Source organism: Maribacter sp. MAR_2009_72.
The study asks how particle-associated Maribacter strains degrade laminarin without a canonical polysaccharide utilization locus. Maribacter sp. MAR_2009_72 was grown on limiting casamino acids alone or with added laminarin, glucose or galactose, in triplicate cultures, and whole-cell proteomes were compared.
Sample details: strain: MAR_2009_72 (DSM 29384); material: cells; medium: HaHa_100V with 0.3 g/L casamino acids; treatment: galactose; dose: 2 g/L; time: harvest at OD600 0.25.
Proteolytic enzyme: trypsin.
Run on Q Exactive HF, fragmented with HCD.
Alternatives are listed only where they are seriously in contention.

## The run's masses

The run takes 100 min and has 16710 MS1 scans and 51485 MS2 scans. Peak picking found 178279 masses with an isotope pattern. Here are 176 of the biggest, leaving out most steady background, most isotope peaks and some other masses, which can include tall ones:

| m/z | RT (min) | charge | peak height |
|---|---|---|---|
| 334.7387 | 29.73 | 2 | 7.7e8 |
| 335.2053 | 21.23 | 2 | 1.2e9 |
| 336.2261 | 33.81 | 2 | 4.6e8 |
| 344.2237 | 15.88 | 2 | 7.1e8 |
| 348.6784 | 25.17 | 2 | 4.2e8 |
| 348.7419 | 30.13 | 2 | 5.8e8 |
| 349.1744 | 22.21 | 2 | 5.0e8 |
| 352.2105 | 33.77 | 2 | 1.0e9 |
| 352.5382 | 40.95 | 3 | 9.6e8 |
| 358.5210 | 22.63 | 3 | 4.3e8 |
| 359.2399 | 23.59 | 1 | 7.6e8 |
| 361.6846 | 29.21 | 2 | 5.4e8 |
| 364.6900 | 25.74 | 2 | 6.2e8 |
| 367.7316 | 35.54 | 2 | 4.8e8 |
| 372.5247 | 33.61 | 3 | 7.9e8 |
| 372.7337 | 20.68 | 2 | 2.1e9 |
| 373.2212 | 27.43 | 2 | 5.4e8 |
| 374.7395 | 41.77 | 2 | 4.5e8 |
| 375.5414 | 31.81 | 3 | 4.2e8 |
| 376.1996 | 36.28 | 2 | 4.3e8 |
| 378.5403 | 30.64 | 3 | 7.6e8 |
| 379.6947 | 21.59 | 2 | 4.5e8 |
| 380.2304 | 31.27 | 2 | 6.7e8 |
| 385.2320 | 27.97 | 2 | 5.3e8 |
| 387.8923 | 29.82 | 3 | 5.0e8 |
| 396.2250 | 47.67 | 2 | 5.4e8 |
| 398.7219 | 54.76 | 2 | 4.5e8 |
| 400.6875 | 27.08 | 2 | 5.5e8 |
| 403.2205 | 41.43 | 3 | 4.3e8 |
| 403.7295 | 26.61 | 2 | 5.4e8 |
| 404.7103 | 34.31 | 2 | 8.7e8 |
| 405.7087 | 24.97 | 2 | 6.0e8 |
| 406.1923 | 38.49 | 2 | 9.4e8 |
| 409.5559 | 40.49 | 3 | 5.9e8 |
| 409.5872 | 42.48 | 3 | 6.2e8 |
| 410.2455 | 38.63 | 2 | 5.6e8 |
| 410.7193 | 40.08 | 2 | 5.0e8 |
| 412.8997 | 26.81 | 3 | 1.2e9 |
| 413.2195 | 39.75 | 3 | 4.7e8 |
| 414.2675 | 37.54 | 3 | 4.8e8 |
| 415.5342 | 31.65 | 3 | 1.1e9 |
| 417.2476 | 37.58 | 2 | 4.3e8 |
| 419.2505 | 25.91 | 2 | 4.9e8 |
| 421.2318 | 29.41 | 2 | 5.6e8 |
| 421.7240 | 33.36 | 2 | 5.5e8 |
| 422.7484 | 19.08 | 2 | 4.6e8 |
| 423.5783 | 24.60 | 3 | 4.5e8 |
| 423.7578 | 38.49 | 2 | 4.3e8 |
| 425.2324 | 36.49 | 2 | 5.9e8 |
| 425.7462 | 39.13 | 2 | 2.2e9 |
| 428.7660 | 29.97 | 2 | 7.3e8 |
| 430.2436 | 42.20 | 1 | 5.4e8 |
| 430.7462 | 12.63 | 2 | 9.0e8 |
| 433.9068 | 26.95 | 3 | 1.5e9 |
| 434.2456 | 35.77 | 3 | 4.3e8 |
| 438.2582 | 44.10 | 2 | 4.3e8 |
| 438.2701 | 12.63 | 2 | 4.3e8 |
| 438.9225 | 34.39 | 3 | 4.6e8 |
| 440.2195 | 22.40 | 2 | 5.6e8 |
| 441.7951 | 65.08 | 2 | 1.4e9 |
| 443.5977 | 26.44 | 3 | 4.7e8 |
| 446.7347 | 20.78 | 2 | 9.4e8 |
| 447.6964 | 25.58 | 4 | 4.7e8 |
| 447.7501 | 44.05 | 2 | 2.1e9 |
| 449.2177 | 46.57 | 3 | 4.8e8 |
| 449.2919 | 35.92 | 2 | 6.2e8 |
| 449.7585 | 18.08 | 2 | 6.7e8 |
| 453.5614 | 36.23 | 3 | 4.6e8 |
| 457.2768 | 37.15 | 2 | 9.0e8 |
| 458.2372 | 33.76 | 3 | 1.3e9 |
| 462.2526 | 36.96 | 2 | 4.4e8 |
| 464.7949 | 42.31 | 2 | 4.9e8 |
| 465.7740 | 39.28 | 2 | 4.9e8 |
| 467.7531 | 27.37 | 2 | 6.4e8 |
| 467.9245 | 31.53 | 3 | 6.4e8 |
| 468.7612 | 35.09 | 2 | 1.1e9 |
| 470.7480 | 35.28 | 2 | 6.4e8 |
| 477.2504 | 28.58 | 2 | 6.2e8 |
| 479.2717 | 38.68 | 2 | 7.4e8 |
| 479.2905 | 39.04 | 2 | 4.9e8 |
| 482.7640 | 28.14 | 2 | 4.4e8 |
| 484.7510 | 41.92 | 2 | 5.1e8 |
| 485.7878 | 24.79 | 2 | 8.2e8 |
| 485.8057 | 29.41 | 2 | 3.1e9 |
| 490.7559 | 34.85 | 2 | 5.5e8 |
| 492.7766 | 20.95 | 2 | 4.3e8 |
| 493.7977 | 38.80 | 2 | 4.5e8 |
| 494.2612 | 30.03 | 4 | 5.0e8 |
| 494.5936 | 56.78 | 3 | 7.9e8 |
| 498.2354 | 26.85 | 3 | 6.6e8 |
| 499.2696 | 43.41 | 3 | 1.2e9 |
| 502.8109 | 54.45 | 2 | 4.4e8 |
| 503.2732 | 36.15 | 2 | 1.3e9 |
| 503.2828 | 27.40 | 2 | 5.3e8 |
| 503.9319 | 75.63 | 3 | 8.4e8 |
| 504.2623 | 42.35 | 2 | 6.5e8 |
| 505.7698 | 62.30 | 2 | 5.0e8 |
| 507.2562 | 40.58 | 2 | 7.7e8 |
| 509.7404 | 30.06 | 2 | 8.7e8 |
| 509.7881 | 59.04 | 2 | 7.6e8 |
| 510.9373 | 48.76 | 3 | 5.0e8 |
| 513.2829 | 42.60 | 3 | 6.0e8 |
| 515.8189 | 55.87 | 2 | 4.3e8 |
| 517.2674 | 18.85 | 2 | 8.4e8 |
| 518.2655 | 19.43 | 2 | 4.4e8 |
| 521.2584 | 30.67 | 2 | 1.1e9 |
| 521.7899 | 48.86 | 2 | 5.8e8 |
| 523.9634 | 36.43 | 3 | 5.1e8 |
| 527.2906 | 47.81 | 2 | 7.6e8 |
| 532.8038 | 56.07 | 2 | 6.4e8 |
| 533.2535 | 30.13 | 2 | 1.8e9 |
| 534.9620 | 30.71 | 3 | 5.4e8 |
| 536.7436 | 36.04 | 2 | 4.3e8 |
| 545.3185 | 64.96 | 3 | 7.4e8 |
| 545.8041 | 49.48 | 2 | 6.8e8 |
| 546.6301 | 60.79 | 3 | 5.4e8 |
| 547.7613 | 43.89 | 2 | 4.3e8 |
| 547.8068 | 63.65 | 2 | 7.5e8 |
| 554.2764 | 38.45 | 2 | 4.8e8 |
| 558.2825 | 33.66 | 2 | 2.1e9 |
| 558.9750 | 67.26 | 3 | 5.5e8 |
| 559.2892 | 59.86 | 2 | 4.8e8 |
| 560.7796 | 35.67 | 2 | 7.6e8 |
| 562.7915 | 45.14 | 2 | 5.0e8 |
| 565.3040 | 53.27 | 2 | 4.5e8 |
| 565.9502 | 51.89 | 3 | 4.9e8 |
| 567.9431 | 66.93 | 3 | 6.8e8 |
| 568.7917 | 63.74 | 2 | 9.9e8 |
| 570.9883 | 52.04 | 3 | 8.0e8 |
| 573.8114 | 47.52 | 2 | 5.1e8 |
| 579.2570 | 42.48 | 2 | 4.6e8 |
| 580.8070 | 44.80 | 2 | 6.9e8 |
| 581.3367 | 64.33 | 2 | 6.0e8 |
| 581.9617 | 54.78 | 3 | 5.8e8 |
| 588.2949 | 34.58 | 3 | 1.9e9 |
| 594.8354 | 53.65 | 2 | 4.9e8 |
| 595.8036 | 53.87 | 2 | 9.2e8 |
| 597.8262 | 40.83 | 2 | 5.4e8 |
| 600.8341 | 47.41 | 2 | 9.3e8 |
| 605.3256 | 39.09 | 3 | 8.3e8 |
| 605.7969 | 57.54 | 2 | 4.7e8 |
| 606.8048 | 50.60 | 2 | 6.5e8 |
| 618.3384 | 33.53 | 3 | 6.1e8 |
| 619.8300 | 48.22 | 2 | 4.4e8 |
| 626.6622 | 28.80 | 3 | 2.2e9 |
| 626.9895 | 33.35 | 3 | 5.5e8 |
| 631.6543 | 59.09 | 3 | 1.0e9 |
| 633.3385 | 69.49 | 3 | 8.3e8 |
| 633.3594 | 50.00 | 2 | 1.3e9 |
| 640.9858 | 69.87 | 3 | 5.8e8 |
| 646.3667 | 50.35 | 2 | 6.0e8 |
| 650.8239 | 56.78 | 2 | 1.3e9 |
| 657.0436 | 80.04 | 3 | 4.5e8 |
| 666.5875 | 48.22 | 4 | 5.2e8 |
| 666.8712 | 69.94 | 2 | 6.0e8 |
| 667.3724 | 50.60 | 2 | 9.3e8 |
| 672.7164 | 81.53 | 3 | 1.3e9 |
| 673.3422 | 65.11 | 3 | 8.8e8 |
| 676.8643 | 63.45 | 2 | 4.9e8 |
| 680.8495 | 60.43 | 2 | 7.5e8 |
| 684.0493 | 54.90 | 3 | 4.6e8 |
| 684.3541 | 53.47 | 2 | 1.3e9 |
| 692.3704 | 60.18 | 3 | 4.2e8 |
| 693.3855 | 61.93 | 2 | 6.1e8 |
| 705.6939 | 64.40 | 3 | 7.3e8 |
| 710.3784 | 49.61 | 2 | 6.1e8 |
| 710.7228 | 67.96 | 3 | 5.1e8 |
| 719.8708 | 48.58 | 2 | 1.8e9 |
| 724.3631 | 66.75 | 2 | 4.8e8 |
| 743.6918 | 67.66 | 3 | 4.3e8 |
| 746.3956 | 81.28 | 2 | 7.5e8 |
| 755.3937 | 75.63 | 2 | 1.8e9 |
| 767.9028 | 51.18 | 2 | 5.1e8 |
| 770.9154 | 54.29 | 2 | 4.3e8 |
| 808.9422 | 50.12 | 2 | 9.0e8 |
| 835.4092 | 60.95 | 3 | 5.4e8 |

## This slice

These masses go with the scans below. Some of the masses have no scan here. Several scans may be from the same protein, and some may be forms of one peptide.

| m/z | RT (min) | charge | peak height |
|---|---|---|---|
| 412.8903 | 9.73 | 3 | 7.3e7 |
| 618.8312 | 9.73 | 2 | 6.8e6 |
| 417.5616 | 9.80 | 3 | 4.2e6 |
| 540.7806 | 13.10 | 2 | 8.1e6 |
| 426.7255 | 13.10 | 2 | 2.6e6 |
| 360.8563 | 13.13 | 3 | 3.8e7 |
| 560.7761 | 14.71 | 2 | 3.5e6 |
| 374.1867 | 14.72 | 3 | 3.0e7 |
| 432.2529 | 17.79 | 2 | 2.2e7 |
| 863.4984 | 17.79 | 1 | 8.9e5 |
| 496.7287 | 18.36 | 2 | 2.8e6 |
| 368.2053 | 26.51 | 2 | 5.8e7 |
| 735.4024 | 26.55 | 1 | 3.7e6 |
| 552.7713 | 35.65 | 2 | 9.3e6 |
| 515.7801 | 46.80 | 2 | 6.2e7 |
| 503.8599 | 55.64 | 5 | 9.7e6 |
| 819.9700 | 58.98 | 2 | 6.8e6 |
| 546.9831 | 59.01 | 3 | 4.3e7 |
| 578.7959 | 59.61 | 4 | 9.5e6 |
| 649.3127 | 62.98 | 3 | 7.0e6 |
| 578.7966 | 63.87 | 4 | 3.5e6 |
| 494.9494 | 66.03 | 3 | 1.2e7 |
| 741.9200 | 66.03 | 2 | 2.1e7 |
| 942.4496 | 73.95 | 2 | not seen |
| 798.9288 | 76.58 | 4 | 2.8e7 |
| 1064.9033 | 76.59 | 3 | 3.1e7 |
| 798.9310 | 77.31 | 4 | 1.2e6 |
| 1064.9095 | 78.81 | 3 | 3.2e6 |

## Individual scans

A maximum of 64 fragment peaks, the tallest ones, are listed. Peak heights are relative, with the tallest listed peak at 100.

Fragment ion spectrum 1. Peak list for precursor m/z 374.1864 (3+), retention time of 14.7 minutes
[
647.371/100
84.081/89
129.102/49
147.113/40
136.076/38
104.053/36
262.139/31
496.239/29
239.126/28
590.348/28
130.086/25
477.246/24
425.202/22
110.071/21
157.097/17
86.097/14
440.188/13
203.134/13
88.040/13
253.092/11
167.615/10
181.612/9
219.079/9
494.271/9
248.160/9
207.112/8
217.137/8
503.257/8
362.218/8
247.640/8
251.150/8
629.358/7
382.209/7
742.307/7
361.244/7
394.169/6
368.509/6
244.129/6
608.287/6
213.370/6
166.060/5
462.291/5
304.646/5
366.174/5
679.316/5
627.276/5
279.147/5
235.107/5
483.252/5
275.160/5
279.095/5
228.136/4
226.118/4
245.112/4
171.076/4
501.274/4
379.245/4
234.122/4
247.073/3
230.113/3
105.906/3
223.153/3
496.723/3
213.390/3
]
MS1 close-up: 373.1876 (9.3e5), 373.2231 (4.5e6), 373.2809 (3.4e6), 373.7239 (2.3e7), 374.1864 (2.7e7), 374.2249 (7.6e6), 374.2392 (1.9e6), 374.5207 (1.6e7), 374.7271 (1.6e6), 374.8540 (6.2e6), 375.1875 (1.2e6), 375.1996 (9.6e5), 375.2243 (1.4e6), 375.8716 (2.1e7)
Interpretation: KIHDMAYDK
Estimated probability: 0.99
Close rivals: none found
From: Polyribonucleotide nucleotidyltransferase (pnp, A0A1H4JFC2, Maribacter dokdonensis)
Fragment ions: 84.081 = imm(K-NH3); 129.102 = y1-H2O; 147.113 = y1; 136.076 = imm(Y); 104.053 = imm(M); 262.139 = y2; 496.239 = y4; 239.126 = b4-NH3^2; 130.086 = y1-NH3; 477.246 = b4-NH3; 425.202 = y3; 110.071 = imm(H); 86.097 = imm(L/I); 440.188 = y7^2; 88.040 = imm(D); 253.092 = internal-HD; 181.612 = b3-NH3^2; 219.079 = internal-DM-CO; 494.271 = b4; 207.112 = internal-AY-CO; 362.218 = b3-NH3; 247.640 = b4^2; 251.150 = internal-IH; 742.307 = y6; 368.509 = p-NH3^3; 244.129 = y2-H2O; 608.287 = b5-NH3; 304.646 = b5-NH3^2; 366.174 = internal-IHD; 679.316 = b6-NH3; 627.276 = y5; 235.107 = internal-AY; 279.095 = internal-YD; 245.112 = y2-NH3; 379.245 = b3; 247.073 = internal-DM; 223.153 = internal-IH-CO; 496.723 = y8^2

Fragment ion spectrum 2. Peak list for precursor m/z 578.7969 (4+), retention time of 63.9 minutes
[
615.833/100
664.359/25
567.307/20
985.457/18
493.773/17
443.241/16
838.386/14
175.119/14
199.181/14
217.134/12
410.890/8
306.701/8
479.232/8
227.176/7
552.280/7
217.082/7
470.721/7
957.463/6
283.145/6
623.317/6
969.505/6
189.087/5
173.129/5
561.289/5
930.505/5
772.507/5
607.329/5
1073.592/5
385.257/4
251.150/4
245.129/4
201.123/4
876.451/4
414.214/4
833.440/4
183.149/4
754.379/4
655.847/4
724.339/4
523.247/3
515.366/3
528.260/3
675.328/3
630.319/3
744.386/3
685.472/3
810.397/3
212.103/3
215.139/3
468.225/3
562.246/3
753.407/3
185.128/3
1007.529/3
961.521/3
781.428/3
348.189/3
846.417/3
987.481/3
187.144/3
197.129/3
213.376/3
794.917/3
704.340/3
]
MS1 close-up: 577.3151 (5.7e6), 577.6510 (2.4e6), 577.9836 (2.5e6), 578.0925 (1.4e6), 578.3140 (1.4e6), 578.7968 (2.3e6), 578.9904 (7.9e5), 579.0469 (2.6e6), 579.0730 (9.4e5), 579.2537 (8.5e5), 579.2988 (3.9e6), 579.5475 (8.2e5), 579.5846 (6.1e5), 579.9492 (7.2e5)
Interpretation: FYLHYNFPPFSTGEARPIR
Estimated probability: 0.99
Close rivals: none found
From: Polyribonucleotide nucleotidyltransferase (pnp, A0A1H4JFC2, Maribacter dokdonensis)
Fragment ions: 615.833 = y11^2; 664.359 = y12^2; 567.307 = y10^2; 985.457 = b7; 493.773 = y9^2; 443.241 = y12^3; 838.386 = b6; 175.119 = y1; 217.134 = internal-FP-CO; 410.890 = y11^3; 306.701 = y5^2; 957.463 = a7; 283.145 = a2; 969.505 = y9-NH3; 189.087 = internal-ST; 561.289 = b4; 385.257 = y3; 251.150 = internal-LH; 245.129 = internal-FP; 876.451 = y15^2; 414.214 = internal-YLH; 655.847 = y12-NH3^2; 724.339 = b5; 528.260 = internal-LHYN; 630.319 = y16^3; 810.397 = a6; 781.428 = y7-NH3; 794.917 = y14^2

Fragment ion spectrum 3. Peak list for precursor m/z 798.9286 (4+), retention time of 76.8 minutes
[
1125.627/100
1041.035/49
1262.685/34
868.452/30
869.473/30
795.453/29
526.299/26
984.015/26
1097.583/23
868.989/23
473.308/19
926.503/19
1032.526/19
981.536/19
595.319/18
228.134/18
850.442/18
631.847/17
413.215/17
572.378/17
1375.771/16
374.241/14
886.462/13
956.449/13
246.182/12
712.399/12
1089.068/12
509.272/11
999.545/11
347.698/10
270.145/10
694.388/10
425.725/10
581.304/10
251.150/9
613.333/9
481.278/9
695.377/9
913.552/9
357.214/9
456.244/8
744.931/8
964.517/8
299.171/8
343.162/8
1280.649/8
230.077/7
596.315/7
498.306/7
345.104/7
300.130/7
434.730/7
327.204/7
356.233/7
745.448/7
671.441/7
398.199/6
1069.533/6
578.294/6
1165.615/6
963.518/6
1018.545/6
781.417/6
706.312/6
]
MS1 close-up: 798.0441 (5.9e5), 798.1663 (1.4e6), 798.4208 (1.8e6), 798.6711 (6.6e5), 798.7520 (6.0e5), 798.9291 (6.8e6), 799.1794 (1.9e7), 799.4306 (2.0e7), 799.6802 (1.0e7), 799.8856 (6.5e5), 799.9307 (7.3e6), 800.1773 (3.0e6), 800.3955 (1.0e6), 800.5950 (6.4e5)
Interpretation: IGQNISVSSLLNDDFTILHPDNQVVVQVK
Estimated probability: 0.99
Close rivals: none found
Fragment ions: 1125.627 = y10; 1041.035 = y18^2; 1262.685 = y11; 868.452 = b9-H2O; 795.453 = y14^2; 526.299 = b5; 984.015 = y17^2; 1097.583 = y19^2; 868.989 = y15^2; 473.308 = y4; 926.503 = y16^2; 1032.526 = y18-NH3^2; 981.536 = b10-H2O; 595.319 = b6-H2O; 228.134 = internal-NI; 631.847 = y11^2; 413.215 = b4; 572.378 = y5; 1375.771 = y12; 374.241 = y3; 886.462 = b9; 246.182 = y2; 712.399 = b7; 1089.068 = y19-NH3^2; 509.272 = b5-NH3; 999.545 = b10; 694.388 = b7-H2O; 251.150 = internal-LH; 613.333 = b6; 695.377 = b7-NH3; 913.552 = y8; 357.214 = y3-NH3; 456.244 = internal-LLND; 744.931 = y13^2; 299.171 = b3; 343.162 = internal-LND; 230.077 = internal-ND; 498.306 = a5; 345.104 = internal-NDD; 300.130 = internal-GQN; 327.204 = internal-QVV; 671.441 = y6; 781.417 = b8-H2O

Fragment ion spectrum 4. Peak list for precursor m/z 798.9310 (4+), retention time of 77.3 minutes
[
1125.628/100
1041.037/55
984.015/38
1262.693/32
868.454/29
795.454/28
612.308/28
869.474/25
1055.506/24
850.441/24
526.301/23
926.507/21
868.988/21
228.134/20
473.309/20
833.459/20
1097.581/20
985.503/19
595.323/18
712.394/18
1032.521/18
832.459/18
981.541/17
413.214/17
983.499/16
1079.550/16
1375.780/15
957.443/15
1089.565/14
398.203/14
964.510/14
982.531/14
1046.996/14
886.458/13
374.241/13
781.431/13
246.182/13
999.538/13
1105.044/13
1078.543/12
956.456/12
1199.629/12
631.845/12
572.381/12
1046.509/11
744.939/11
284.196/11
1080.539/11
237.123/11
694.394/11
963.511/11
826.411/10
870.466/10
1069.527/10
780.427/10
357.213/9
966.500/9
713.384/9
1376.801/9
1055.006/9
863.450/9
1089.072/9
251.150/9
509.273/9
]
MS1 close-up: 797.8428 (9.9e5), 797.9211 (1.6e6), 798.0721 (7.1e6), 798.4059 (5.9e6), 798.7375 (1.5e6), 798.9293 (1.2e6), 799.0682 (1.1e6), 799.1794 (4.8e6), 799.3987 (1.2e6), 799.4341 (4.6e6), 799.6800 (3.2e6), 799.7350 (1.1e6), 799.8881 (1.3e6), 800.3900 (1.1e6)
The same precursor as scan 3. Recurring here: scan 3's y12, y13^2, y14^2, y15^2, y16^2, y17^2, y18^2 and y19^2.
Interpretation: IGQNISVSSLLNDDFTILHPDNQVVVQVK
Estimated probability: 0.99
Close rivals: none found
Fragment ions: 1125.628 = y10; 1041.037 = y18^2; 984.015 = y17^2; 1262.693 = y11; 868.454 = b9-H2O; 795.454 = y14^2; 526.301 = b5; 926.507 = y16^2; 868.988 = y15^2; 228.134 = internal-NI; 473.309 = y4; 1097.581 = y19^2; 595.323 = b6-H2O; 712.394 = b7; 1032.521 = y18-NH3^2; 981.541 = b10-H2O; 413.214 = b4; 1375.780 = y12; 1089.565 = y19-NH3^2 iso1; 982.531 = b10-NH3; 886.458 = b9; 374.241 = y3; 781.431 = b8-H2O; 246.182 = y2; 999.538 = b10; 631.845 = y11^2; 572.381 = y5; 744.939 = y13^2; 694.394 = b7-H2O; 357.213 = y3-NH3; 1089.072 = y19-NH3^2; 251.150 = internal-LH; 509.273 = b5-NH3

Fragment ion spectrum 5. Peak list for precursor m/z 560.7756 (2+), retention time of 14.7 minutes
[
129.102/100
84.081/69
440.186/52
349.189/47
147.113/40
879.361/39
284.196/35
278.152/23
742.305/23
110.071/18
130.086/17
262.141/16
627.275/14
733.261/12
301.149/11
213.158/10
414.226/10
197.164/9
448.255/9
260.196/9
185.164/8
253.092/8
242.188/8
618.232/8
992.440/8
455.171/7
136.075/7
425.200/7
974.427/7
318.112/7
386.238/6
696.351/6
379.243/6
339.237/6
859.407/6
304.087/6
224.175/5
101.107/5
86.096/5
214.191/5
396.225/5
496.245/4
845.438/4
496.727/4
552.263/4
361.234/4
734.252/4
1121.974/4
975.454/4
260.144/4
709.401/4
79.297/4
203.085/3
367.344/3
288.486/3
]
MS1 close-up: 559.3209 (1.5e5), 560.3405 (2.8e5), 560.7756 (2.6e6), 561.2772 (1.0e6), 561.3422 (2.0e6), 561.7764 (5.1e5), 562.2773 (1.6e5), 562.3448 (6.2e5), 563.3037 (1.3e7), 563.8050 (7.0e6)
The same neutral mass as scan 1, in a different charge state and at about the same time. The peaks in common include that scan's y1, y2, y3, y4, y5, y6, y7^2 and y8^2.
Interpretation: KIHDMAYDK
Estimated probability: 0.99
Close rivals: none found
From: Polyribonucleotide nucleotidyltransferase (pnp, A0A1H4JFC2, Maribacter dokdonensis)
Fragment ions: 129.102 = y1-H2O; 84.081 = imm(K-NH3); 440.186 = y7^2; 147.113 = y1; 879.361 = y7; 742.305 = y6; 110.071 = imm(H); 130.086 = y1-NH3; 262.141 = y2; 627.275 = y5; 253.092 = internal-HD; 242.188 = b2; 992.440 = y8; 455.171 = internal-HDMA; 136.075 = imm(Y); 425.200 = y3; 974.427 = b8; 318.112 = internal-DMA; 696.351 = b6; 379.243 = b3; 859.407 = b7; 224.175 = b2-H2O; 101.107 = a1; 86.096 = imm(L/I); 214.191 = a2; 496.245 = y4; 496.727 = y8^2; 552.263 = p-NH3^2; 361.234 = b3-H2O; 203.085 = internal-MA

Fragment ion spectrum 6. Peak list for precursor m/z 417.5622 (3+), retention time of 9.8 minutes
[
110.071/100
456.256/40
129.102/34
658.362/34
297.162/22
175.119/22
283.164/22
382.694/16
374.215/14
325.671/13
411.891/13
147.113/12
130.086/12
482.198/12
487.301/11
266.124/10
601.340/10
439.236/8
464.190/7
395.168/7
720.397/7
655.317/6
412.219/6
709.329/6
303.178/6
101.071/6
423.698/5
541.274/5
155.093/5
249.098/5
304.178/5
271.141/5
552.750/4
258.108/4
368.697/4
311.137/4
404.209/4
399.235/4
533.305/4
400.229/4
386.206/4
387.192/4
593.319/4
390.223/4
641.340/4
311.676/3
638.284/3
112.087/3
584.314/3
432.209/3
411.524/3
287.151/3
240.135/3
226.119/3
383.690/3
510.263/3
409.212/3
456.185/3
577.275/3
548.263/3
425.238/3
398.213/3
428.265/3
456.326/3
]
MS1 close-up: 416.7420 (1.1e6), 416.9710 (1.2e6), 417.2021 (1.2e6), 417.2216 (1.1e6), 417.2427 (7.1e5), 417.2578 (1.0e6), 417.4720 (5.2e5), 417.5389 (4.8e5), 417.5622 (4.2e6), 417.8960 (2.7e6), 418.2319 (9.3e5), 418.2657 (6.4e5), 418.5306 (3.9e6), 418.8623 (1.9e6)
Interpretation: RE[Methyl]VGHGNLAQR
Estimated probability: 0.80
Close rivals: R[Methyl]EVGHGNLAQR, 0.05
Same sequence; the site is what is uncertain.
From: Polyribonucleotide nucleotidyltransferase (pnp, A0A1H4JFC2, Maribacter dokdonensis)
Fragment ions, taking the likeliest candidate: 110.071 = imm(H); 456.256 = b4; 658.362 = y6; 297.162 = b5^2; 175.119 = y1; 382.694 = b7^2; 374.215 = y3; 325.671 = b6^2; 411.891 = p-NH3^3; 487.301 = y4; 601.340 = y5; 439.236 = b8^2; 303.178 = y2; 101.071 = imm(Q); 399.235 = b3; 593.319 = b5; 641.340 = y6-NH3; 112.087 = imm(R-NH3); 584.314 = y5-NH3; 398.213 = y7^2; 428.265 = a4

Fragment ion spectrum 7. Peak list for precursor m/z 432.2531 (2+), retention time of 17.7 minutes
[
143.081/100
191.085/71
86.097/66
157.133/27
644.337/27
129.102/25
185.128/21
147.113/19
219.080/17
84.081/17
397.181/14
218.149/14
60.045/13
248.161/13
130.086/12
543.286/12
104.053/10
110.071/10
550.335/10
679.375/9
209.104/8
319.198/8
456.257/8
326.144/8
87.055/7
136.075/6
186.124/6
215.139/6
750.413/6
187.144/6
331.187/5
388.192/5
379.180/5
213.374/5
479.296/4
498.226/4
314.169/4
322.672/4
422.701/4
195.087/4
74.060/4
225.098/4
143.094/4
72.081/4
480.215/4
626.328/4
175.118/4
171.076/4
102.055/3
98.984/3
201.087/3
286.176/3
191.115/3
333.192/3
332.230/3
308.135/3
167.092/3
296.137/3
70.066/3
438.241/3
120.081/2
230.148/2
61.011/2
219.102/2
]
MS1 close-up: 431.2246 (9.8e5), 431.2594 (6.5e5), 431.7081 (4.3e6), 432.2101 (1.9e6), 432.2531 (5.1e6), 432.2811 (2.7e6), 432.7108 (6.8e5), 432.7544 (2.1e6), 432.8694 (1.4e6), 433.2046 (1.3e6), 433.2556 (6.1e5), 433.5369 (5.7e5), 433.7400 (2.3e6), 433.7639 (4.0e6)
Interpretation: LAEAFGKK
Estimated probability: 0.99
Close rivals: none found
From: Polyribonucleotide nucleotidyltransferase (pnp, A0A1H4JFC2, Maribacter dokdonensis)
Fragment ions: 86.097 = imm(L/I); 157.133 = a2; 129.102 = y1-H2O; 185.128 = b2; 147.113 = y1; 84.081 = imm(K-NH3); 130.086 = y1-NH3; 550.335 = y5; 679.375 = y6; 750.413 = y7; 331.187 = y6-H2O^2; 479.296 = y4; 314.169 = b3; 102.055 = imm(E); 286.176 = a3; 333.192 = internal-FGK; 332.230 = y3; 120.081 = imm(F)

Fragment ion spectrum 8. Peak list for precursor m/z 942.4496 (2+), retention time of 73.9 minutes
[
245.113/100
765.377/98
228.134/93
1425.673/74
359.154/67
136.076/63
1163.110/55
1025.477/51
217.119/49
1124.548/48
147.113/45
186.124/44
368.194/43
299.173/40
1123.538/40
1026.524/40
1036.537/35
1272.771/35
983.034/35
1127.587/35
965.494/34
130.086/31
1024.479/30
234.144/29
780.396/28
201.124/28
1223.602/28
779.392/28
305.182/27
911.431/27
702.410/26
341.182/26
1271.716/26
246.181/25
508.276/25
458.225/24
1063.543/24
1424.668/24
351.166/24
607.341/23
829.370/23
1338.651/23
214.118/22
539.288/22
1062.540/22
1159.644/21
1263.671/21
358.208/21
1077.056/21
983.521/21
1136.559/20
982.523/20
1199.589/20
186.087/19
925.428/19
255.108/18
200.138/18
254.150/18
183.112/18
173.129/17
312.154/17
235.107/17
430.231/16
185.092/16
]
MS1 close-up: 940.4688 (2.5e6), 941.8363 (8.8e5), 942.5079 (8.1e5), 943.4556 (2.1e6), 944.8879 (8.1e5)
Interpretation: TENVTDVVNMGDVFDVK via the M+2 peak
Estimated probability: 0.75
Close rivals: TEN[Deamidated]VTDVVNMGDVFDVK via the M+1 peak, 0.05; anything else, 0.20
Either deamidation, or the instrument picked a heavier isotope.
From: Polyribonucleotide nucleotidyltransferase (pnp, A0A1H4JFC2, Maribacter dokdonensis)
Fragment ions, taking the likeliest candidate: 1025.477 = y9 iso1; 1124.548 = y10 iso1; 147.113 = y1; 1123.538 = y10; 130.086 = y1-NH3; 1024.479 = y9; 780.396 = y7 iso1; 779.392 = y7; 246.181 = y2; 508.276 = y4; 607.341 = y5

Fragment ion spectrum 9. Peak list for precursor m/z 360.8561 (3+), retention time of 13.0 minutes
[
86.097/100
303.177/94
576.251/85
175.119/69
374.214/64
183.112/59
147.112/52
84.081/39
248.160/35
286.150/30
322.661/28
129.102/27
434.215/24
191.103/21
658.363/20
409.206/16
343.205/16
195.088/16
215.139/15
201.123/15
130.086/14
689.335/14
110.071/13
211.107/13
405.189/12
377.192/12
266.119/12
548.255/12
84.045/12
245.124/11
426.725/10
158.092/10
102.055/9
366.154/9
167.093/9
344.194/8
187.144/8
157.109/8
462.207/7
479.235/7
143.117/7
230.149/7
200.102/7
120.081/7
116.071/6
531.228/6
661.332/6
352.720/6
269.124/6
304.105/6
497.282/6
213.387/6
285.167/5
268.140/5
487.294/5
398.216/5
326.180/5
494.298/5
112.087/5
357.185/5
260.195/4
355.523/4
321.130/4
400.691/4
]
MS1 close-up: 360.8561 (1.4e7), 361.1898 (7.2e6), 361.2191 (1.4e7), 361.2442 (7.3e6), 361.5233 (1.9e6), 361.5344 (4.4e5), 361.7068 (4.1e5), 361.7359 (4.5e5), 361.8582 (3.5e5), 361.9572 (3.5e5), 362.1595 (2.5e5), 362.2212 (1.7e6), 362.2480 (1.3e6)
Interpretation: EVGHGNLAQR
Estimated probability: 0.99
Close rivals: none found
From: Polyribonucleotide nucleotidyltransferase (pnp, A0A1H4JFC2, Maribacter dokdonensis)
Fragment ions: 86.097 = imm(L/I); 303.177 = y2; 576.251 = b6-H2O; 175.119 = y1; 374.214 = y3; 286.150 = y2-NH3; 658.363 = y6; 195.088 = internal-GH; 201.123 = a2; 689.335 = b7-H2O; 110.071 = imm(H); 211.107 = b2-H2O; 405.189 = b4-H2O; 84.045 = imm(E-H2O); 426.725 = y8^2; 158.092 = y1-NH3; 102.055 = a1; 366.154 = internal-GHGN; 167.093 = internal-GH-CO; 157.109 = y1-H2O; 462.207 = b5-H2O; 200.102 = internal-AQ; 285.167 = y2-H2O; 487.294 = y4; 398.216 = y7^2; 112.087 = imm(R-NH3); 357.185 = y3-NH3

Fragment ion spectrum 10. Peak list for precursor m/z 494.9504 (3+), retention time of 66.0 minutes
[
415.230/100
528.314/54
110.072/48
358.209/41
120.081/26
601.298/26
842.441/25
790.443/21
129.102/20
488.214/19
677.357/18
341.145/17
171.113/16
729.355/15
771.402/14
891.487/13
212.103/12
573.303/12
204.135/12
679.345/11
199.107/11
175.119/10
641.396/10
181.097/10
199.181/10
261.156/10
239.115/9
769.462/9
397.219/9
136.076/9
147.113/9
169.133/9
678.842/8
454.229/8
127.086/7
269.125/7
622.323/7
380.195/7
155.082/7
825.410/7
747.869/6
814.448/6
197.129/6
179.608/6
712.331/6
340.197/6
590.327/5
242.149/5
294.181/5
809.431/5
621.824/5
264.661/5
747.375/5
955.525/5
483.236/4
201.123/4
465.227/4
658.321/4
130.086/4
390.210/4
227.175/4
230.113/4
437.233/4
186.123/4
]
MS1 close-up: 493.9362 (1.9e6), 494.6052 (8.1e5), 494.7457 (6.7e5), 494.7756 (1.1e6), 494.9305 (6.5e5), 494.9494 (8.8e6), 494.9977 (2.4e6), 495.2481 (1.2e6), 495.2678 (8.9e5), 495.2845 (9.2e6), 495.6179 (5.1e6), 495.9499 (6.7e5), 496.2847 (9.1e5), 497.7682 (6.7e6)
Interpretation: IPNEFIGALIGPGGK
Estimated probability: 0.99
Close rivals: none found
From: Polyribonucleotide nucleotidyltransferase (pnp, A0A1H4JFC2, Maribacter dokdonensis)
Fragment ions: 415.230 = y5; 528.314 = y6; 358.209 = y4; 120.081 = imm(F); 601.298 = b5; 842.441 = b8; 129.102 = y1-H2O; 488.214 = internal-PNEF; 341.145 = internal-PNE; 171.113 = internal-IG; 771.402 = b7; 212.103 = internal-PN; 573.303 = a5; 204.135 = y2; 641.396 = y7; 199.181 = internal-LI-CO; 261.156 = y3; 769.462 = y9; 147.113 = y1; 454.229 = b4; 127.086 = internal-GP-CO; 269.125 = internal-GPGG; 155.082 = internal-GP; 825.410 = b8-NH3; 814.448 = a8; 179.608 = y4^2; 340.197 = y4-H2O; 242.149 = internal-IGA; 264.661 = y6^2; 955.525 = b9; 658.321 = internal-PNEFIG; 130.086 = y1-NH3; 227.175 = internal-LI; 186.123 = y2-H2O

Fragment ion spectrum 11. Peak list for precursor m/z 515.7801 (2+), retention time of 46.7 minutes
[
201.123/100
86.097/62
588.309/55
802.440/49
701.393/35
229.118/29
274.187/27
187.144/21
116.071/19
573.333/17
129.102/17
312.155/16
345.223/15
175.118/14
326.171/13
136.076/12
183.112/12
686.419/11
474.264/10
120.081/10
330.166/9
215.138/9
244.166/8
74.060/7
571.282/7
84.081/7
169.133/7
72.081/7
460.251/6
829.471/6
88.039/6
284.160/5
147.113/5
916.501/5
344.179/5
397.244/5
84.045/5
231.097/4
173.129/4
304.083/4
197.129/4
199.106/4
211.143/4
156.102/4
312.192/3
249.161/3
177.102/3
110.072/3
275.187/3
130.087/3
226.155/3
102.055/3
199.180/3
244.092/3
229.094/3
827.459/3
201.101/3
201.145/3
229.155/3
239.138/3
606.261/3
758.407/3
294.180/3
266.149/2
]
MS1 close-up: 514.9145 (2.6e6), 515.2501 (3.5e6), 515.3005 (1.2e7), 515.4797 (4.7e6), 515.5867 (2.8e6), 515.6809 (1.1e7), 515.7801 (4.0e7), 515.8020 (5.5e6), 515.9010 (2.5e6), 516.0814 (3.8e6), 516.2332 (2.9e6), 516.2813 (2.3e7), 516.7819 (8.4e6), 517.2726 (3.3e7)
Interpretation: DLTLNEGLR
Estimated probability: 0.99
Close rivals: none found
From: Polyribonucleotide nucleotidyltransferase (pnp, A0A1H4JFC2, Maribacter dokdonensis)
Fragment ions: 201.123 = a2; 86.097 = imm(L/I); 588.309 = y5; 802.440 = y7; 701.393 = y6; 229.118 = b2; 187.144 = internal-LT-CO; 312.155 = b3-H2O; 345.223 = y3; 175.118 = y1; 474.264 = y4; 330.166 = b3; 215.138 = internal-LT; 74.060 = imm(T); 571.282 = y5-NH3; 88.039 = a1; 84.045 = imm(E-H2O); 197.129 = internal-LT-H2O; 102.055 = imm(E); 244.092 = internal-NE

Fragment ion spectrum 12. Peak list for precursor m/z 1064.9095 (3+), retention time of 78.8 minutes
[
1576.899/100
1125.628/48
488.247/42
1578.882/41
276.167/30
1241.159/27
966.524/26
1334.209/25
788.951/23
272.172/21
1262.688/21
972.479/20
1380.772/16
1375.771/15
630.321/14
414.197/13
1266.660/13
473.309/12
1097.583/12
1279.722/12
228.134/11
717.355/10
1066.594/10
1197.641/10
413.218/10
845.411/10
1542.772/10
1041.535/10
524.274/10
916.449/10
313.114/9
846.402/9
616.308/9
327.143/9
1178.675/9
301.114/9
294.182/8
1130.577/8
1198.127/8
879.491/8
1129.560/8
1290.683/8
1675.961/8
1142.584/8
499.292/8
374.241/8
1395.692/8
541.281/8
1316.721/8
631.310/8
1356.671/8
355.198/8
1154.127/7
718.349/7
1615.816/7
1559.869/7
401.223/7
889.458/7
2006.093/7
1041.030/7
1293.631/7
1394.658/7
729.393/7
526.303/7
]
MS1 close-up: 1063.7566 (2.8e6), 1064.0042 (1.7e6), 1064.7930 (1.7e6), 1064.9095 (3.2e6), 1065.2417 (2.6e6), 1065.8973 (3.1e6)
The same neutral mass as scan 4, at another charge. Shared peaks include scan 4's b5, y3, y4, y10, y11, y12, y18^2 and y19^2.
Interpretation: IGQNISVSSLLNDDFTILHPDNQVVVQVK
Estimated probability: 0.90
Close rivals: none found
Fragment ions: 1125.628 = y10; 1241.159 = y22^2; 1334.209 = y24^2; 1262.688 = y11; 1375.771 = y12; 473.309 = y4; 1097.583 = y19^2; 1197.641 = y21^2; 413.218 = b4; 1041.535 = y18^2 iso1; 1290.683 = y23^2; 374.241 = y3; 1154.127 = y20^2; 1041.030 = y18^2; 526.303 = b5

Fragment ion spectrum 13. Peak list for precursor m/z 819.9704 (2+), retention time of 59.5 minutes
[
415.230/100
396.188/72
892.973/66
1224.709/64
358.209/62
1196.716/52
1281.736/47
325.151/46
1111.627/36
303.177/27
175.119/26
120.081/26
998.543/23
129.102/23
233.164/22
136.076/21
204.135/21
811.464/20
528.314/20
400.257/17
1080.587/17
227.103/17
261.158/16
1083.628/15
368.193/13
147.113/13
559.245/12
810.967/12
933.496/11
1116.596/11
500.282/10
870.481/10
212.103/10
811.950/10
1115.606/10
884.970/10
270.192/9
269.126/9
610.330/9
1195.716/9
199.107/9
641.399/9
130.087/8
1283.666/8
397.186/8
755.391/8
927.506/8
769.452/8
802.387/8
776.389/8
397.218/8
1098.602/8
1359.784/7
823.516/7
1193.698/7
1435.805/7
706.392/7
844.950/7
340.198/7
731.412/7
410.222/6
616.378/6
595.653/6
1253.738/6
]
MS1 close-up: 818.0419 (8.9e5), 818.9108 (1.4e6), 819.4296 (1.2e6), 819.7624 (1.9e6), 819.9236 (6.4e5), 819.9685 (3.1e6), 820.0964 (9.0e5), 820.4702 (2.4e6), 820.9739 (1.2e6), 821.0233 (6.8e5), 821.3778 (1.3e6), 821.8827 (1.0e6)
Compared with scan 10, this peptide measures about 156.10 Da heavier. The peaks in common include that scan's y1, y2, y3, y4, y5, y6, y7 and y9. Moved by the same mass: scan 10's b4 to 610.330 (b5 here), b7 to 927.506 (b8 here), b8 to 998.543 (b9 here), b9 to 1111.627 (b10 here).
Interpretation: RIPNEFIGALIGPGGK
Estimated probability: 0.99
Close rivals: none found
From: Polyribonucleotide nucleotidyltransferase (pnp, A0A1H4JFC2, Maribacter dokdonensis)
Fragment ions: 415.230 = y5; 1224.709 = b11; 358.209 = y4; 1196.716 = a11; 1281.736 = b12; 1111.627 = b10; 120.081 = imm(F); 998.543 = b9; 129.102 = y1-H2O; 204.135 = y2; 811.464 = p-NH3^2; 528.314 = y6; 261.158 = y3; 1083.628 = a10; 147.113 = y1; 810.967 = p-H2O^2; 870.481 = b7; 212.103 = internal-PN; 270.192 = b2; 269.126 = internal-GPGG; 610.330 = b5; 641.399 = y7; 130.087 = y1-NH3; 927.506 = b8; 769.452 = y9; 1435.805 = b14; 340.198 = y4-H2O; 1253.738 = a12

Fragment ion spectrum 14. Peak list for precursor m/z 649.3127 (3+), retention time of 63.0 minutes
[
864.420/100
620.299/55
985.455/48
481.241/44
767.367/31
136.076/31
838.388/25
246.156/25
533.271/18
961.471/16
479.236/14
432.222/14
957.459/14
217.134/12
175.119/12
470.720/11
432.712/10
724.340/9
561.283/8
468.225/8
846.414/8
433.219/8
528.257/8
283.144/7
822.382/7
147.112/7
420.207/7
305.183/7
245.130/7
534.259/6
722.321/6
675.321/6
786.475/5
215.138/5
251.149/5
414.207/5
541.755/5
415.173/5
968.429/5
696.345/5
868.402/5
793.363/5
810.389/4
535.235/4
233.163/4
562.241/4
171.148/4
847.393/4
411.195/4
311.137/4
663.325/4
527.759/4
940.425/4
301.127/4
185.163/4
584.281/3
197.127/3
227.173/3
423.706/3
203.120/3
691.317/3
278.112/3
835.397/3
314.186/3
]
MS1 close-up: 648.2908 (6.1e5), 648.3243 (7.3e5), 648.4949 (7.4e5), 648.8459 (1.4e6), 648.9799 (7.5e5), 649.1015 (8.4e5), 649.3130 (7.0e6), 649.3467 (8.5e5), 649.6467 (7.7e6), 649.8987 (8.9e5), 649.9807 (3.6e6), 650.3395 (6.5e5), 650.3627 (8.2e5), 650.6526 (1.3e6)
Compared with scan 2, this peptide measures about 366.24 Da lighter. The peaks in common include scan 2's b4, b5, b6, b7 and y1. Moved by the same mass, divided by the ion's charge: that scan's y11^2 to 432.712 (y8^2 here), y12^2 to 481.241 (y9^2 here).
Interpretation: FYLHYNFPPFSTGEAR
Estimated probability: 0.99
Close rivals: none found
From: Polyribonucleotide nucleotidyltransferase (pnp, A0A1H4JFC2, Maribacter dokdonensis)
Fragment ions: 864.420 = y8; 620.299 = y6; 985.455 = b7; 481.241 = y9^2; 767.367 = y7; 136.076 = imm(Y); 838.388 = b6; 246.156 = y2; 533.271 = y5; 961.471 = y9; 432.222 = y4; 957.459 = a7; 217.134 = internal-FP-CO; 175.119 = y1; 432.712 = y8^2; 724.340 = b5; 561.283 = b4; 846.414 = y8-H2O; 528.257 = internal-LHYN; 283.144 = a2; 245.130 = internal-FP; 251.149 = internal-LH; 414.207 = y4-H2O; 541.755 = b8^2; 415.173 = internal-HYN; 968.429 = b7-NH3; 696.345 = a5; 810.389 = a6; 562.241 = internal-HYNF; 847.393 = y8-NH3; 311.137 = b2; 301.127 = internal-HY; 423.706 = y8-H2O^2; 278.112 = internal-YN

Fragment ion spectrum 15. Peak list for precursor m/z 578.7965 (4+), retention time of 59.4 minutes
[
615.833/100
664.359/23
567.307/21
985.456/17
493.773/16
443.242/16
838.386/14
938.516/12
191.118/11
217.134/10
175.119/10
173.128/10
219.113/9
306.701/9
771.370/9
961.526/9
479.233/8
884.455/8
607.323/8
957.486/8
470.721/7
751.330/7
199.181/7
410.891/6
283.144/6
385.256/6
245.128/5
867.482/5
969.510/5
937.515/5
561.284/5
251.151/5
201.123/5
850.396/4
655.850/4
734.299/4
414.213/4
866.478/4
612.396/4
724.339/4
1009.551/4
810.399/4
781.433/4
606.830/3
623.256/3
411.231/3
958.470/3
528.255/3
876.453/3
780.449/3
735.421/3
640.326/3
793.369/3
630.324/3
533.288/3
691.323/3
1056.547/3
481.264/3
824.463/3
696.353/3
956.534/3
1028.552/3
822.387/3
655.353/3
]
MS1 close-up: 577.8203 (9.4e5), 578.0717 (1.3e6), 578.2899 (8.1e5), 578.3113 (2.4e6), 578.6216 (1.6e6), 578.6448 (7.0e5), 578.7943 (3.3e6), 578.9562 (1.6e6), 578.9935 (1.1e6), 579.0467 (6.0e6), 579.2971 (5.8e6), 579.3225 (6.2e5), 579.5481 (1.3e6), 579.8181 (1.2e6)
Same precursor as scan 2, but 5 min earlier. Recurring here: that scan's y9^2, y10^2, y11^2, y11^3, y12^2, y12^3, y15^2 and y16^3.
Interpretation: FYLHYNFPPFSTGEARPIR
Estimated probability: 0.99
Close rivals: none found
From: Polyribonucleotide nucleotidyltransferase (pnp, A0A1H4JFC2, Maribacter dokdonensis)
Fragment ions: 615.833 = y11^2; 664.359 = y12^2; 567.307 = y10^2; 985.456 = b7; 493.773 = y9^2; 443.242 = y12^3; 838.386 = b6; 217.134 = internal-FP-CO; 175.119 = y1; 306.701 = y5^2; 607.323 = y11-NH3^2; 410.891 = y11^3; 283.144 = a2; 385.256 = y3; 245.128 = internal-FP; 969.510 = y9-NH3; 561.284 = b4; 251.151 = internal-LH; 655.850 = y12-NH3^2; 414.213 = internal-YLH; 612.396 = y5; 724.339 = b5; 810.399 = a6; 781.433 = y7-NH3; 606.830 = y11-H2O^2; 528.255 = internal-LHYN; 876.453 = y15^2; 780.449 = y7-H2O; 630.324 = y16^3; 533.288 = a4; 696.353 = a5; 655.353 = y12-H2O^2

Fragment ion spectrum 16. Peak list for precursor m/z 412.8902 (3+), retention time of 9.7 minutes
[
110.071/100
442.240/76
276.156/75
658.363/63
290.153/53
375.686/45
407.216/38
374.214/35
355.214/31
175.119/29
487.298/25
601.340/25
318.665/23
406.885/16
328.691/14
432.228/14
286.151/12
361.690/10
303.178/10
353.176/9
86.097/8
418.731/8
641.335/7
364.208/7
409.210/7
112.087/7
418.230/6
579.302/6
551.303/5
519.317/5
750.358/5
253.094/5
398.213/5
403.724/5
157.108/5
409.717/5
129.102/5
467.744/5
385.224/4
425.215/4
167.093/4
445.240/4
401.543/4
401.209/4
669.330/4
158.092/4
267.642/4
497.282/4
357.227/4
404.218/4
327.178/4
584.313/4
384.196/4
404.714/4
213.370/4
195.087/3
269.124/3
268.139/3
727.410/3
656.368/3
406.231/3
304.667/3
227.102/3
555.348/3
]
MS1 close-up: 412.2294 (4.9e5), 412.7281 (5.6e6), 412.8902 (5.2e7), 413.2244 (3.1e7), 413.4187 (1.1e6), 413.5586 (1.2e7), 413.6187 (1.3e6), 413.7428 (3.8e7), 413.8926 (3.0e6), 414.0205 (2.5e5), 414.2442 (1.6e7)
Relative to scan 9, the neutral mass is about 156.10 Da heavier. Shared peaks include scan 9's y1, y2, y3, y4, y6 and y7^2.
Interpretation: REVGHGNLAQR
Estimated probability: 0.99
Close rivals: none found
From: Polyribonucleotide nucleotidyltransferase (pnp, A0A1H4JFC2, Maribacter dokdonensis)
Fragment ions: 110.071 = imm(H); 442.240 = b4; 658.363 = y6; 290.153 = b5^2; 375.686 = b7^2; 407.216 = p-NH3^3; 374.214 = y3; 175.119 = y1; 487.298 = y4; 601.340 = y5; 318.665 = b6^2; 406.885 = p-H2O^3; 432.228 = b8^2; 286.151 = b2; 303.178 = y2; 86.097 = imm(L/I); 641.335 = y6-NH3; 112.087 = imm(R-NH3); 579.302 = b5; 551.303 = a5; 750.358 = b7; 398.213 = y7^2; 157.108 = y1-H2O; 467.744 = b9^2; 385.224 = b3; 425.215 = b4-NH3; 167.093 = internal-GH-CO; 158.092 = y1-NH3; 357.227 = a3; 584.313 = y5-NH3; 195.087 = internal-GH; 269.124 = b2-NH3; 268.139 = b2-H2O
Likely co-fragmented peptide: VAHLTGTK/2 at m/z 413.74, with 406.231 = y4; 519.317 = y5; 656.368 = y6; 727.410 = y7

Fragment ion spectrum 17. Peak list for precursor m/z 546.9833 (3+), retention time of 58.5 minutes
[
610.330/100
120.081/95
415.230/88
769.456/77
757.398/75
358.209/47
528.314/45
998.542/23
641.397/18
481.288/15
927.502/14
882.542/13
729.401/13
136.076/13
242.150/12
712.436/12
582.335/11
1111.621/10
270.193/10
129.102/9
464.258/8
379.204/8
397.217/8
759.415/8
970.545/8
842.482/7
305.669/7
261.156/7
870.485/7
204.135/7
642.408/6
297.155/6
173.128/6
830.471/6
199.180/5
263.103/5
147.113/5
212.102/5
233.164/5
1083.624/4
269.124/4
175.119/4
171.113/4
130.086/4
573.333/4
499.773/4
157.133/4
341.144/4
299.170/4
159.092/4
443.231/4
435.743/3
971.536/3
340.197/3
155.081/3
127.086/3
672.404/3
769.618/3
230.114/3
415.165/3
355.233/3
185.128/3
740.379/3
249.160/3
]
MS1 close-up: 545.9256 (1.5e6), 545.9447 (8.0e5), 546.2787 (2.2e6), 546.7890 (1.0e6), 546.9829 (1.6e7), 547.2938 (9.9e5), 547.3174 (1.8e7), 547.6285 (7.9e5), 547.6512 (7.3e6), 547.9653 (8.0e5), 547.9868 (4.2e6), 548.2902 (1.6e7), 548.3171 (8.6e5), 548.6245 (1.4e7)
The same neutral mass as scan 13, at another charge. Shared peaks include that scan's y1, y2, y3, y4, y5, y6, y7 and y9.
Interpretation: RIPNEFIGALIGPGGK
Estimated probability: 0.99
Close rivals: none found
From: Polyribonucleotide nucleotidyltransferase (pnp, A0A1H4JFC2, Maribacter dokdonensis)
Fragment ions: 610.330 = b5; 120.081 = imm(F); 415.230 = y5; 769.456 = y9; 757.398 = b6; 358.209 = y4; 528.314 = y6; 998.542 = b9; 641.397 = y7; 481.288 = b4; 927.502 = b8; 882.542 = y10; 729.401 = a6; 242.150 = internal-IGA; 712.436 = y8; 582.335 = a5; 1111.621 = b10; 270.193 = b2; 129.102 = y1-H2O; 464.258 = b8^2; 379.204 = b6^2; 970.545 = a9; 842.482 = a7; 305.669 = b5^2; 261.156 = y3; 870.485 = b7; 204.135 = y2; 297.155 = b5-NH3^2; 147.113 = y1; 212.102 = internal-PN; 1083.624 = a10; 269.124 = internal-GPGG; 175.119 = b3-H2O^2; 171.113 = internal-IG; 130.086 = y1-NH3; 499.773 = b9^2; 157.133 = internal-AL-CO; 341.144 = internal-PNE; 435.743 = b7^2; 340.197 = y4-H2O; 155.081 = internal-GP; 127.086 = b2-NH3^2; 355.233 = internal-IGAL; 185.128 = internal-AL; 740.379 = b6-NH3

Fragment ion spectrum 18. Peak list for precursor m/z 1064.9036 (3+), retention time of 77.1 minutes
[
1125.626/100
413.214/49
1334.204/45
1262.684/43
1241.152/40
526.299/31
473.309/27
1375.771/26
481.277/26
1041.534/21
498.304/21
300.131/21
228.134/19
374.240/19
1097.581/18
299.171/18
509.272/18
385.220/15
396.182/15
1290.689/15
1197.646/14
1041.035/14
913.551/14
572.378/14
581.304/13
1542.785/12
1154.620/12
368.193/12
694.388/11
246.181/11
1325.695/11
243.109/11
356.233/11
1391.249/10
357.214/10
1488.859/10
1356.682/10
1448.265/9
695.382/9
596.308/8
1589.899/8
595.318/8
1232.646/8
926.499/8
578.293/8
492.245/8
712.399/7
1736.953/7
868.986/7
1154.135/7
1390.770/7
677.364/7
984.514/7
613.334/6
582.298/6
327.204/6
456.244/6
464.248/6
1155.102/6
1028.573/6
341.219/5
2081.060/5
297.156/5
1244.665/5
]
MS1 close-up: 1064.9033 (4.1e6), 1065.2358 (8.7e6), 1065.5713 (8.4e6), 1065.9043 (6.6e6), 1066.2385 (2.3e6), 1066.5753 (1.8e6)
Same neutral mass as scan 3, at another charge and at about the same time. Shared peaks include scan 3's y8, y10, y11, y12, y15^2, y16^2, y18^2 and y19^2.
Interpretation: IGQNISVSSLLNDDFTILHPDNQVVVQVK
Estimated probability: 0.99
Close rivals: none found
Fragment ions: 1125.626 = y10; 413.214 = b4; 1334.204 = y24^2; 1262.684 = y11; 1241.152 = y22^2; 526.299 = b5; 473.309 = y4; 1375.771 = y12; 1041.534 = y18^2 iso1; 498.304 = a5; 300.131 = internal-GQN; 228.134 = internal-NI; 374.240 = y3; 1097.581 = y19^2; 299.171 = b3; 509.272 = b5-NH3; 385.220 = a4; 1290.689 = y23^2; 1197.646 = y21^2; 1041.035 = y18^2; 913.551 = y8; 572.378 = y5; 694.388 = b7-H2O; 246.181 = y2; 1325.695 = y24-NH3^2; 243.109 = internal-QN; 356.233 = y3-H2O; 357.214 = y3-NH3; 1488.859 = y13; 596.308 = b6-NH3; 1589.899 = y14; 595.318 = b6-H2O; 1232.646 = y22-NH3^2; 926.499 = y16^2; 712.399 = b7; 868.986 = y15^2; 613.334 = b6; 327.204 = internal-QVV; 456.244 = internal-LLND; 1028.573 = y9; 341.219 = internal-LLN; 2081.060 = y18; 1244.665 = y11-H2O

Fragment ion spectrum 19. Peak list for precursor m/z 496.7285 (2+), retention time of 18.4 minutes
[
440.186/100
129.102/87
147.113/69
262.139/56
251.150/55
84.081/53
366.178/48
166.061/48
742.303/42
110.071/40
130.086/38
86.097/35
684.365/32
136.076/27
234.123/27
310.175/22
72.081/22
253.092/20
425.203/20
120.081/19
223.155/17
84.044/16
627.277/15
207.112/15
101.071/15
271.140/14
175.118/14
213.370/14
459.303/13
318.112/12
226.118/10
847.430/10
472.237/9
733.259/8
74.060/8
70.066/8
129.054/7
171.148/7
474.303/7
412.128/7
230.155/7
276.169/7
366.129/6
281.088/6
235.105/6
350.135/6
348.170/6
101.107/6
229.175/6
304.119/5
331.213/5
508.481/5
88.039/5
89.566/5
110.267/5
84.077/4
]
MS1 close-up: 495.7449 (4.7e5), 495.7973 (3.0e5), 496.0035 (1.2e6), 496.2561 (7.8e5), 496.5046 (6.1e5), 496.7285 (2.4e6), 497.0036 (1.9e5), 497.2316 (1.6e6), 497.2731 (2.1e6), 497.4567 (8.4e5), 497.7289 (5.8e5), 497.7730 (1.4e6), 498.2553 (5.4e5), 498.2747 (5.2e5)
Compared with scan 5, the neutral mass is about 128.09 Da lighter. Recurring here: scan 5's y1, y2, y3, y5, y6 and y7^2. Shifted by that mass: that scan's b3 to 251.150 (b2 here).
Interpretation: IHDMAYDK
Estimated probability: 0.99
Close rivals: none found
From: Polyribonucleotide nucleotidyltransferase (pnp, A0A1H4JFC2, Maribacter dokdonensis)
Fragment ions: 440.186 = y7^2; 129.102 = y1-H2O; 147.113 = y1; 262.139 = y2; 251.150 = b2; 84.081 = imm(K-NH3); 366.178 = b3; 742.303 = y6; 110.071 = imm(H); 130.086 = y1-NH3; 86.097 = imm(L/I); 136.076 = imm(Y); 253.092 = internal-HD; 425.203 = y3; 223.155 = a2; 627.277 = y5; 207.112 = internal-AY-CO; 318.112 = internal-DMA; 235.105 = internal-AY; 350.135 = internal-AYD; 348.170 = b3-H2O; 101.107 = imm(K); 88.039 = imm(D)

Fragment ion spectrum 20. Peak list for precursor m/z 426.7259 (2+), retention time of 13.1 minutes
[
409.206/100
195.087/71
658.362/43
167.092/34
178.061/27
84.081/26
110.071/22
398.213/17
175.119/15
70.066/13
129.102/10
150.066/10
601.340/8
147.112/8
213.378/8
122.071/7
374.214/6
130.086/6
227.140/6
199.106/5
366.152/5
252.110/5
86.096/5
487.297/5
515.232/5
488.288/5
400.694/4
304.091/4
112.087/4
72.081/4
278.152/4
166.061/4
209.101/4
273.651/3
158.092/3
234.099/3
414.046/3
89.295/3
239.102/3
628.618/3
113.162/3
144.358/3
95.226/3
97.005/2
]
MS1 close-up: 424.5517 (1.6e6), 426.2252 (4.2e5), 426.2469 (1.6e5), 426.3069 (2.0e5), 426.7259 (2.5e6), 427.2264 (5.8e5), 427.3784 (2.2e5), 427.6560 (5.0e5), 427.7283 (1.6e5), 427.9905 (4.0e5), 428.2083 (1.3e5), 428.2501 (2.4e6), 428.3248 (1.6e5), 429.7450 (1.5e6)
Against scan 9, this peptide measures about 228.11 Da lighter. The two peak together, so the shorter may have broken off the longer in the ion source. Recurring here: scan 9's y1, y3, y4, y6 and y7^2.
Interpretation: GHGNLAQR
Estimated probability: 0.99
Close rivals: none found
From: Polyribonucleotide nucleotidyltransferase (pnp, A0A1H4JFC2, Maribacter dokdonensis)
Fragment ions: 195.087 = b2; 658.362 = y6; 167.092 = a2; 110.071 = imm(H); 398.213 = y7^2; 175.119 = y1; 601.340 = y5; 374.214 = y3; 366.152 = b4; 252.110 = b3; 86.096 = imm(L/I); 487.297 = y4; 112.087 = imm(R-NH3); 158.092 = y1-NH3; 234.099 = b3-H2O

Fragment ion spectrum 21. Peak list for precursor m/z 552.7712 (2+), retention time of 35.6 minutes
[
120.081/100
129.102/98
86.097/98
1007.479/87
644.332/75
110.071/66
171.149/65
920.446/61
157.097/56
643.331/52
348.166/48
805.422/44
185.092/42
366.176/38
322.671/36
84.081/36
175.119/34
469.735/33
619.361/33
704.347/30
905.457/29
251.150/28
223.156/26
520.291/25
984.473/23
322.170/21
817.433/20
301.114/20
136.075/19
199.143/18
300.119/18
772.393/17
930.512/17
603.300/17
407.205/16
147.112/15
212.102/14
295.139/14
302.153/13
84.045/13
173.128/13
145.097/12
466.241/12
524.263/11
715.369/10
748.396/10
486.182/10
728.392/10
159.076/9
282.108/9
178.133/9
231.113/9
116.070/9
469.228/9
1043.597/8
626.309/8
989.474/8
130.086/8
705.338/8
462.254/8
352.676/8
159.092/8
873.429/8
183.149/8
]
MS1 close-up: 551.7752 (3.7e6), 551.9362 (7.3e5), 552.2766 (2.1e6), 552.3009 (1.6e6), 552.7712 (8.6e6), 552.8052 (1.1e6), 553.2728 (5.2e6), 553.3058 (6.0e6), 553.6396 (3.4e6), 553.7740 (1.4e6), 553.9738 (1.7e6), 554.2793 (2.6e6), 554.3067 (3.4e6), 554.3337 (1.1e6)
Interpretation: PSDGEVLTMR
Estimated probability: 0.99
Close rivals: none found
From: Polyribonucleotide nucleotidyltransferase (pnp, A0A1H4JFC2, Maribacter dokdonensis)
Fragment ions: 86.097 = imm(L/I); 1007.479 = y9; 920.446 = y8; 157.097 = a2; 805.422 = y7; 185.092 = b2; 175.119 = y1; 619.361 = y5; 520.291 = y4; 300.119 = b3; 407.205 = y3; 84.045 = imm(E-H2O); 748.396 = y6; 486.182 = b5; 282.108 = b3-H2O; 989.474 = y9-H2O

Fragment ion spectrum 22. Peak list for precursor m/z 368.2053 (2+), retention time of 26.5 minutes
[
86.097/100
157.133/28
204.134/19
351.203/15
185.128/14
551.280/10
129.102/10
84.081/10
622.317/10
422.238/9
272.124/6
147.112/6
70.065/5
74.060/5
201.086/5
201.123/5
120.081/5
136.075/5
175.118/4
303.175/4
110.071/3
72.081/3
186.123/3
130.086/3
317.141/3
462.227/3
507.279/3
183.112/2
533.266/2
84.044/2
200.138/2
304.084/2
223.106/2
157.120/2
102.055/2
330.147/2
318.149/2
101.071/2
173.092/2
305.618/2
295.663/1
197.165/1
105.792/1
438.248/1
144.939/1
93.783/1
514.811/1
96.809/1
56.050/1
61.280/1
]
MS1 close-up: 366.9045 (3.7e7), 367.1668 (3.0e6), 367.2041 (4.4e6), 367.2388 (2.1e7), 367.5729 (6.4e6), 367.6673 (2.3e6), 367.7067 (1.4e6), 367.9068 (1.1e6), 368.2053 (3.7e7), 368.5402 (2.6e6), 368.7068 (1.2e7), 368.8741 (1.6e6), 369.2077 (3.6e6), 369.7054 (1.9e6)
Compared with scan 7, the neutral mass is about 128.10 Da lighter. Recurring here: that scan's b2 and y1. Moved by the same mass: scan 7's y3 to 204.134 (y2 here), y4 to 351.203 (y3 here), y5 to 422.238 (y4 here), y6 to 551.280 (y5 here), y7 to 622.317 (y6 here).
Interpretation: LAEAFGK
Estimated probability: 0.99
Close rivals: none found
From: Polyribonucleotide nucleotidyltransferase (pnp, A0A1H4JFC2, Maribacter dokdonensis)
Fragment ions: 86.097 = imm(L/I); 157.133 = a2; 204.134 = y2; 351.203 = y3; 185.128 = b2; 551.280 = y5; 129.102 = y1-H2O; 84.081 = imm(K-NH3); 622.317 = y6; 422.238 = y4; 272.124 = internal-AEA; 147.112 = y1; 201.086 = internal-AE; 120.081 = imm(F); 186.123 = y2-H2O; 130.086 = y1-NH3; 533.266 = y5-H2O; 84.044 = imm(E-H2O); 102.055 = imm(E); 173.092 = internal-AE-CO

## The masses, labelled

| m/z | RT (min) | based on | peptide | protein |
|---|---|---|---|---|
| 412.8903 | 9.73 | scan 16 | REVGHGNLAQR | pnp |
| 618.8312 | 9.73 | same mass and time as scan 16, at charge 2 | REVGHGNLAQR | pnp |
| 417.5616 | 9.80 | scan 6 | RE[Methyl]VGHGNLAQR (site uncertain) | pnp |
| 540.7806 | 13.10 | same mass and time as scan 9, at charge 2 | EVGHGNLAQR | pnp |
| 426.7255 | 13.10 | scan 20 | GHGNLAQR | pnp |
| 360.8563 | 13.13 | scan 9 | EVGHGNLAQR | pnp |
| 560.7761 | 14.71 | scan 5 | KIHDMAYDK | pnp |
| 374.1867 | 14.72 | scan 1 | KIHDMAYDK | pnp |
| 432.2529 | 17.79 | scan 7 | LAEAFGKK | pnp |
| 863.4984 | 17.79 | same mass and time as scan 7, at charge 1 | LAEAFGKK | pnp |
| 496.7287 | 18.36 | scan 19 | IHDMAYDK | pnp |
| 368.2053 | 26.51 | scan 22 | LAEAFGK | pnp |
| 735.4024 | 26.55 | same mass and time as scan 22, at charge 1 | LAEAFGK | pnp |
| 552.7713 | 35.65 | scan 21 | PSDGEVLTMR | pnp |
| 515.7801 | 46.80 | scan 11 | DLTLNEGLR | pnp |
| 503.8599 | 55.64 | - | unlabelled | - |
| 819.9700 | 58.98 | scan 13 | RIPNEFIGALIGPGGK | pnp |
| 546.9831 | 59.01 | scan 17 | RIPNEFIGALIGPGGK | pnp |
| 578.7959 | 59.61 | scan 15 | FYLHYNFPPFSTGEARPIR | pnp |
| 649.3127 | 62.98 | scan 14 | FYLHYNFPPFSTGEAR | pnp |
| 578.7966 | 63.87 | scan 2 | FYLHYNFPPFSTGEARPIR | pnp |
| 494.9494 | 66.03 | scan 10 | IPNEFIGALIGPGGK | pnp |
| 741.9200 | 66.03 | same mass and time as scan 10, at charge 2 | IPNEFIGALIGPGGK | pnp |
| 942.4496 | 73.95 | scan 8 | TENVTDVVNMGDVFDVK via the M+2 peak (uncertain) | pnp |
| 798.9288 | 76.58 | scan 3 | IGQNISVSSLLNDDFTILHPDNQVVVQVK | - |
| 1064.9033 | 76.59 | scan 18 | IGQNISVSSLLNDDFTILHPDNQVVVQVK | - |
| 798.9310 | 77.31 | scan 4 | IGQNISVSSLLNDDFTILHPDNQVVVQVK | - |
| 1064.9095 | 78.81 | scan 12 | IGQNISVSSLLNDDFTILHPDNQVVVQVK | - |

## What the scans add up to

- Scans 1, 2, 5, 6, 7, 8, 9, 10, 11, 13, 14, 15, 16, 17, 19, 20, 21 and 22: 14 peptides of Polyribonucleotide nucleotidyltransferase (pnp, A0A1H4JFC2, Maribacter dokdonensis). These scans cover residues 85-94, 223-230, 247-255, 310-318, 379-397, 402-412, 562-577 and 669-685 of its 738 residues.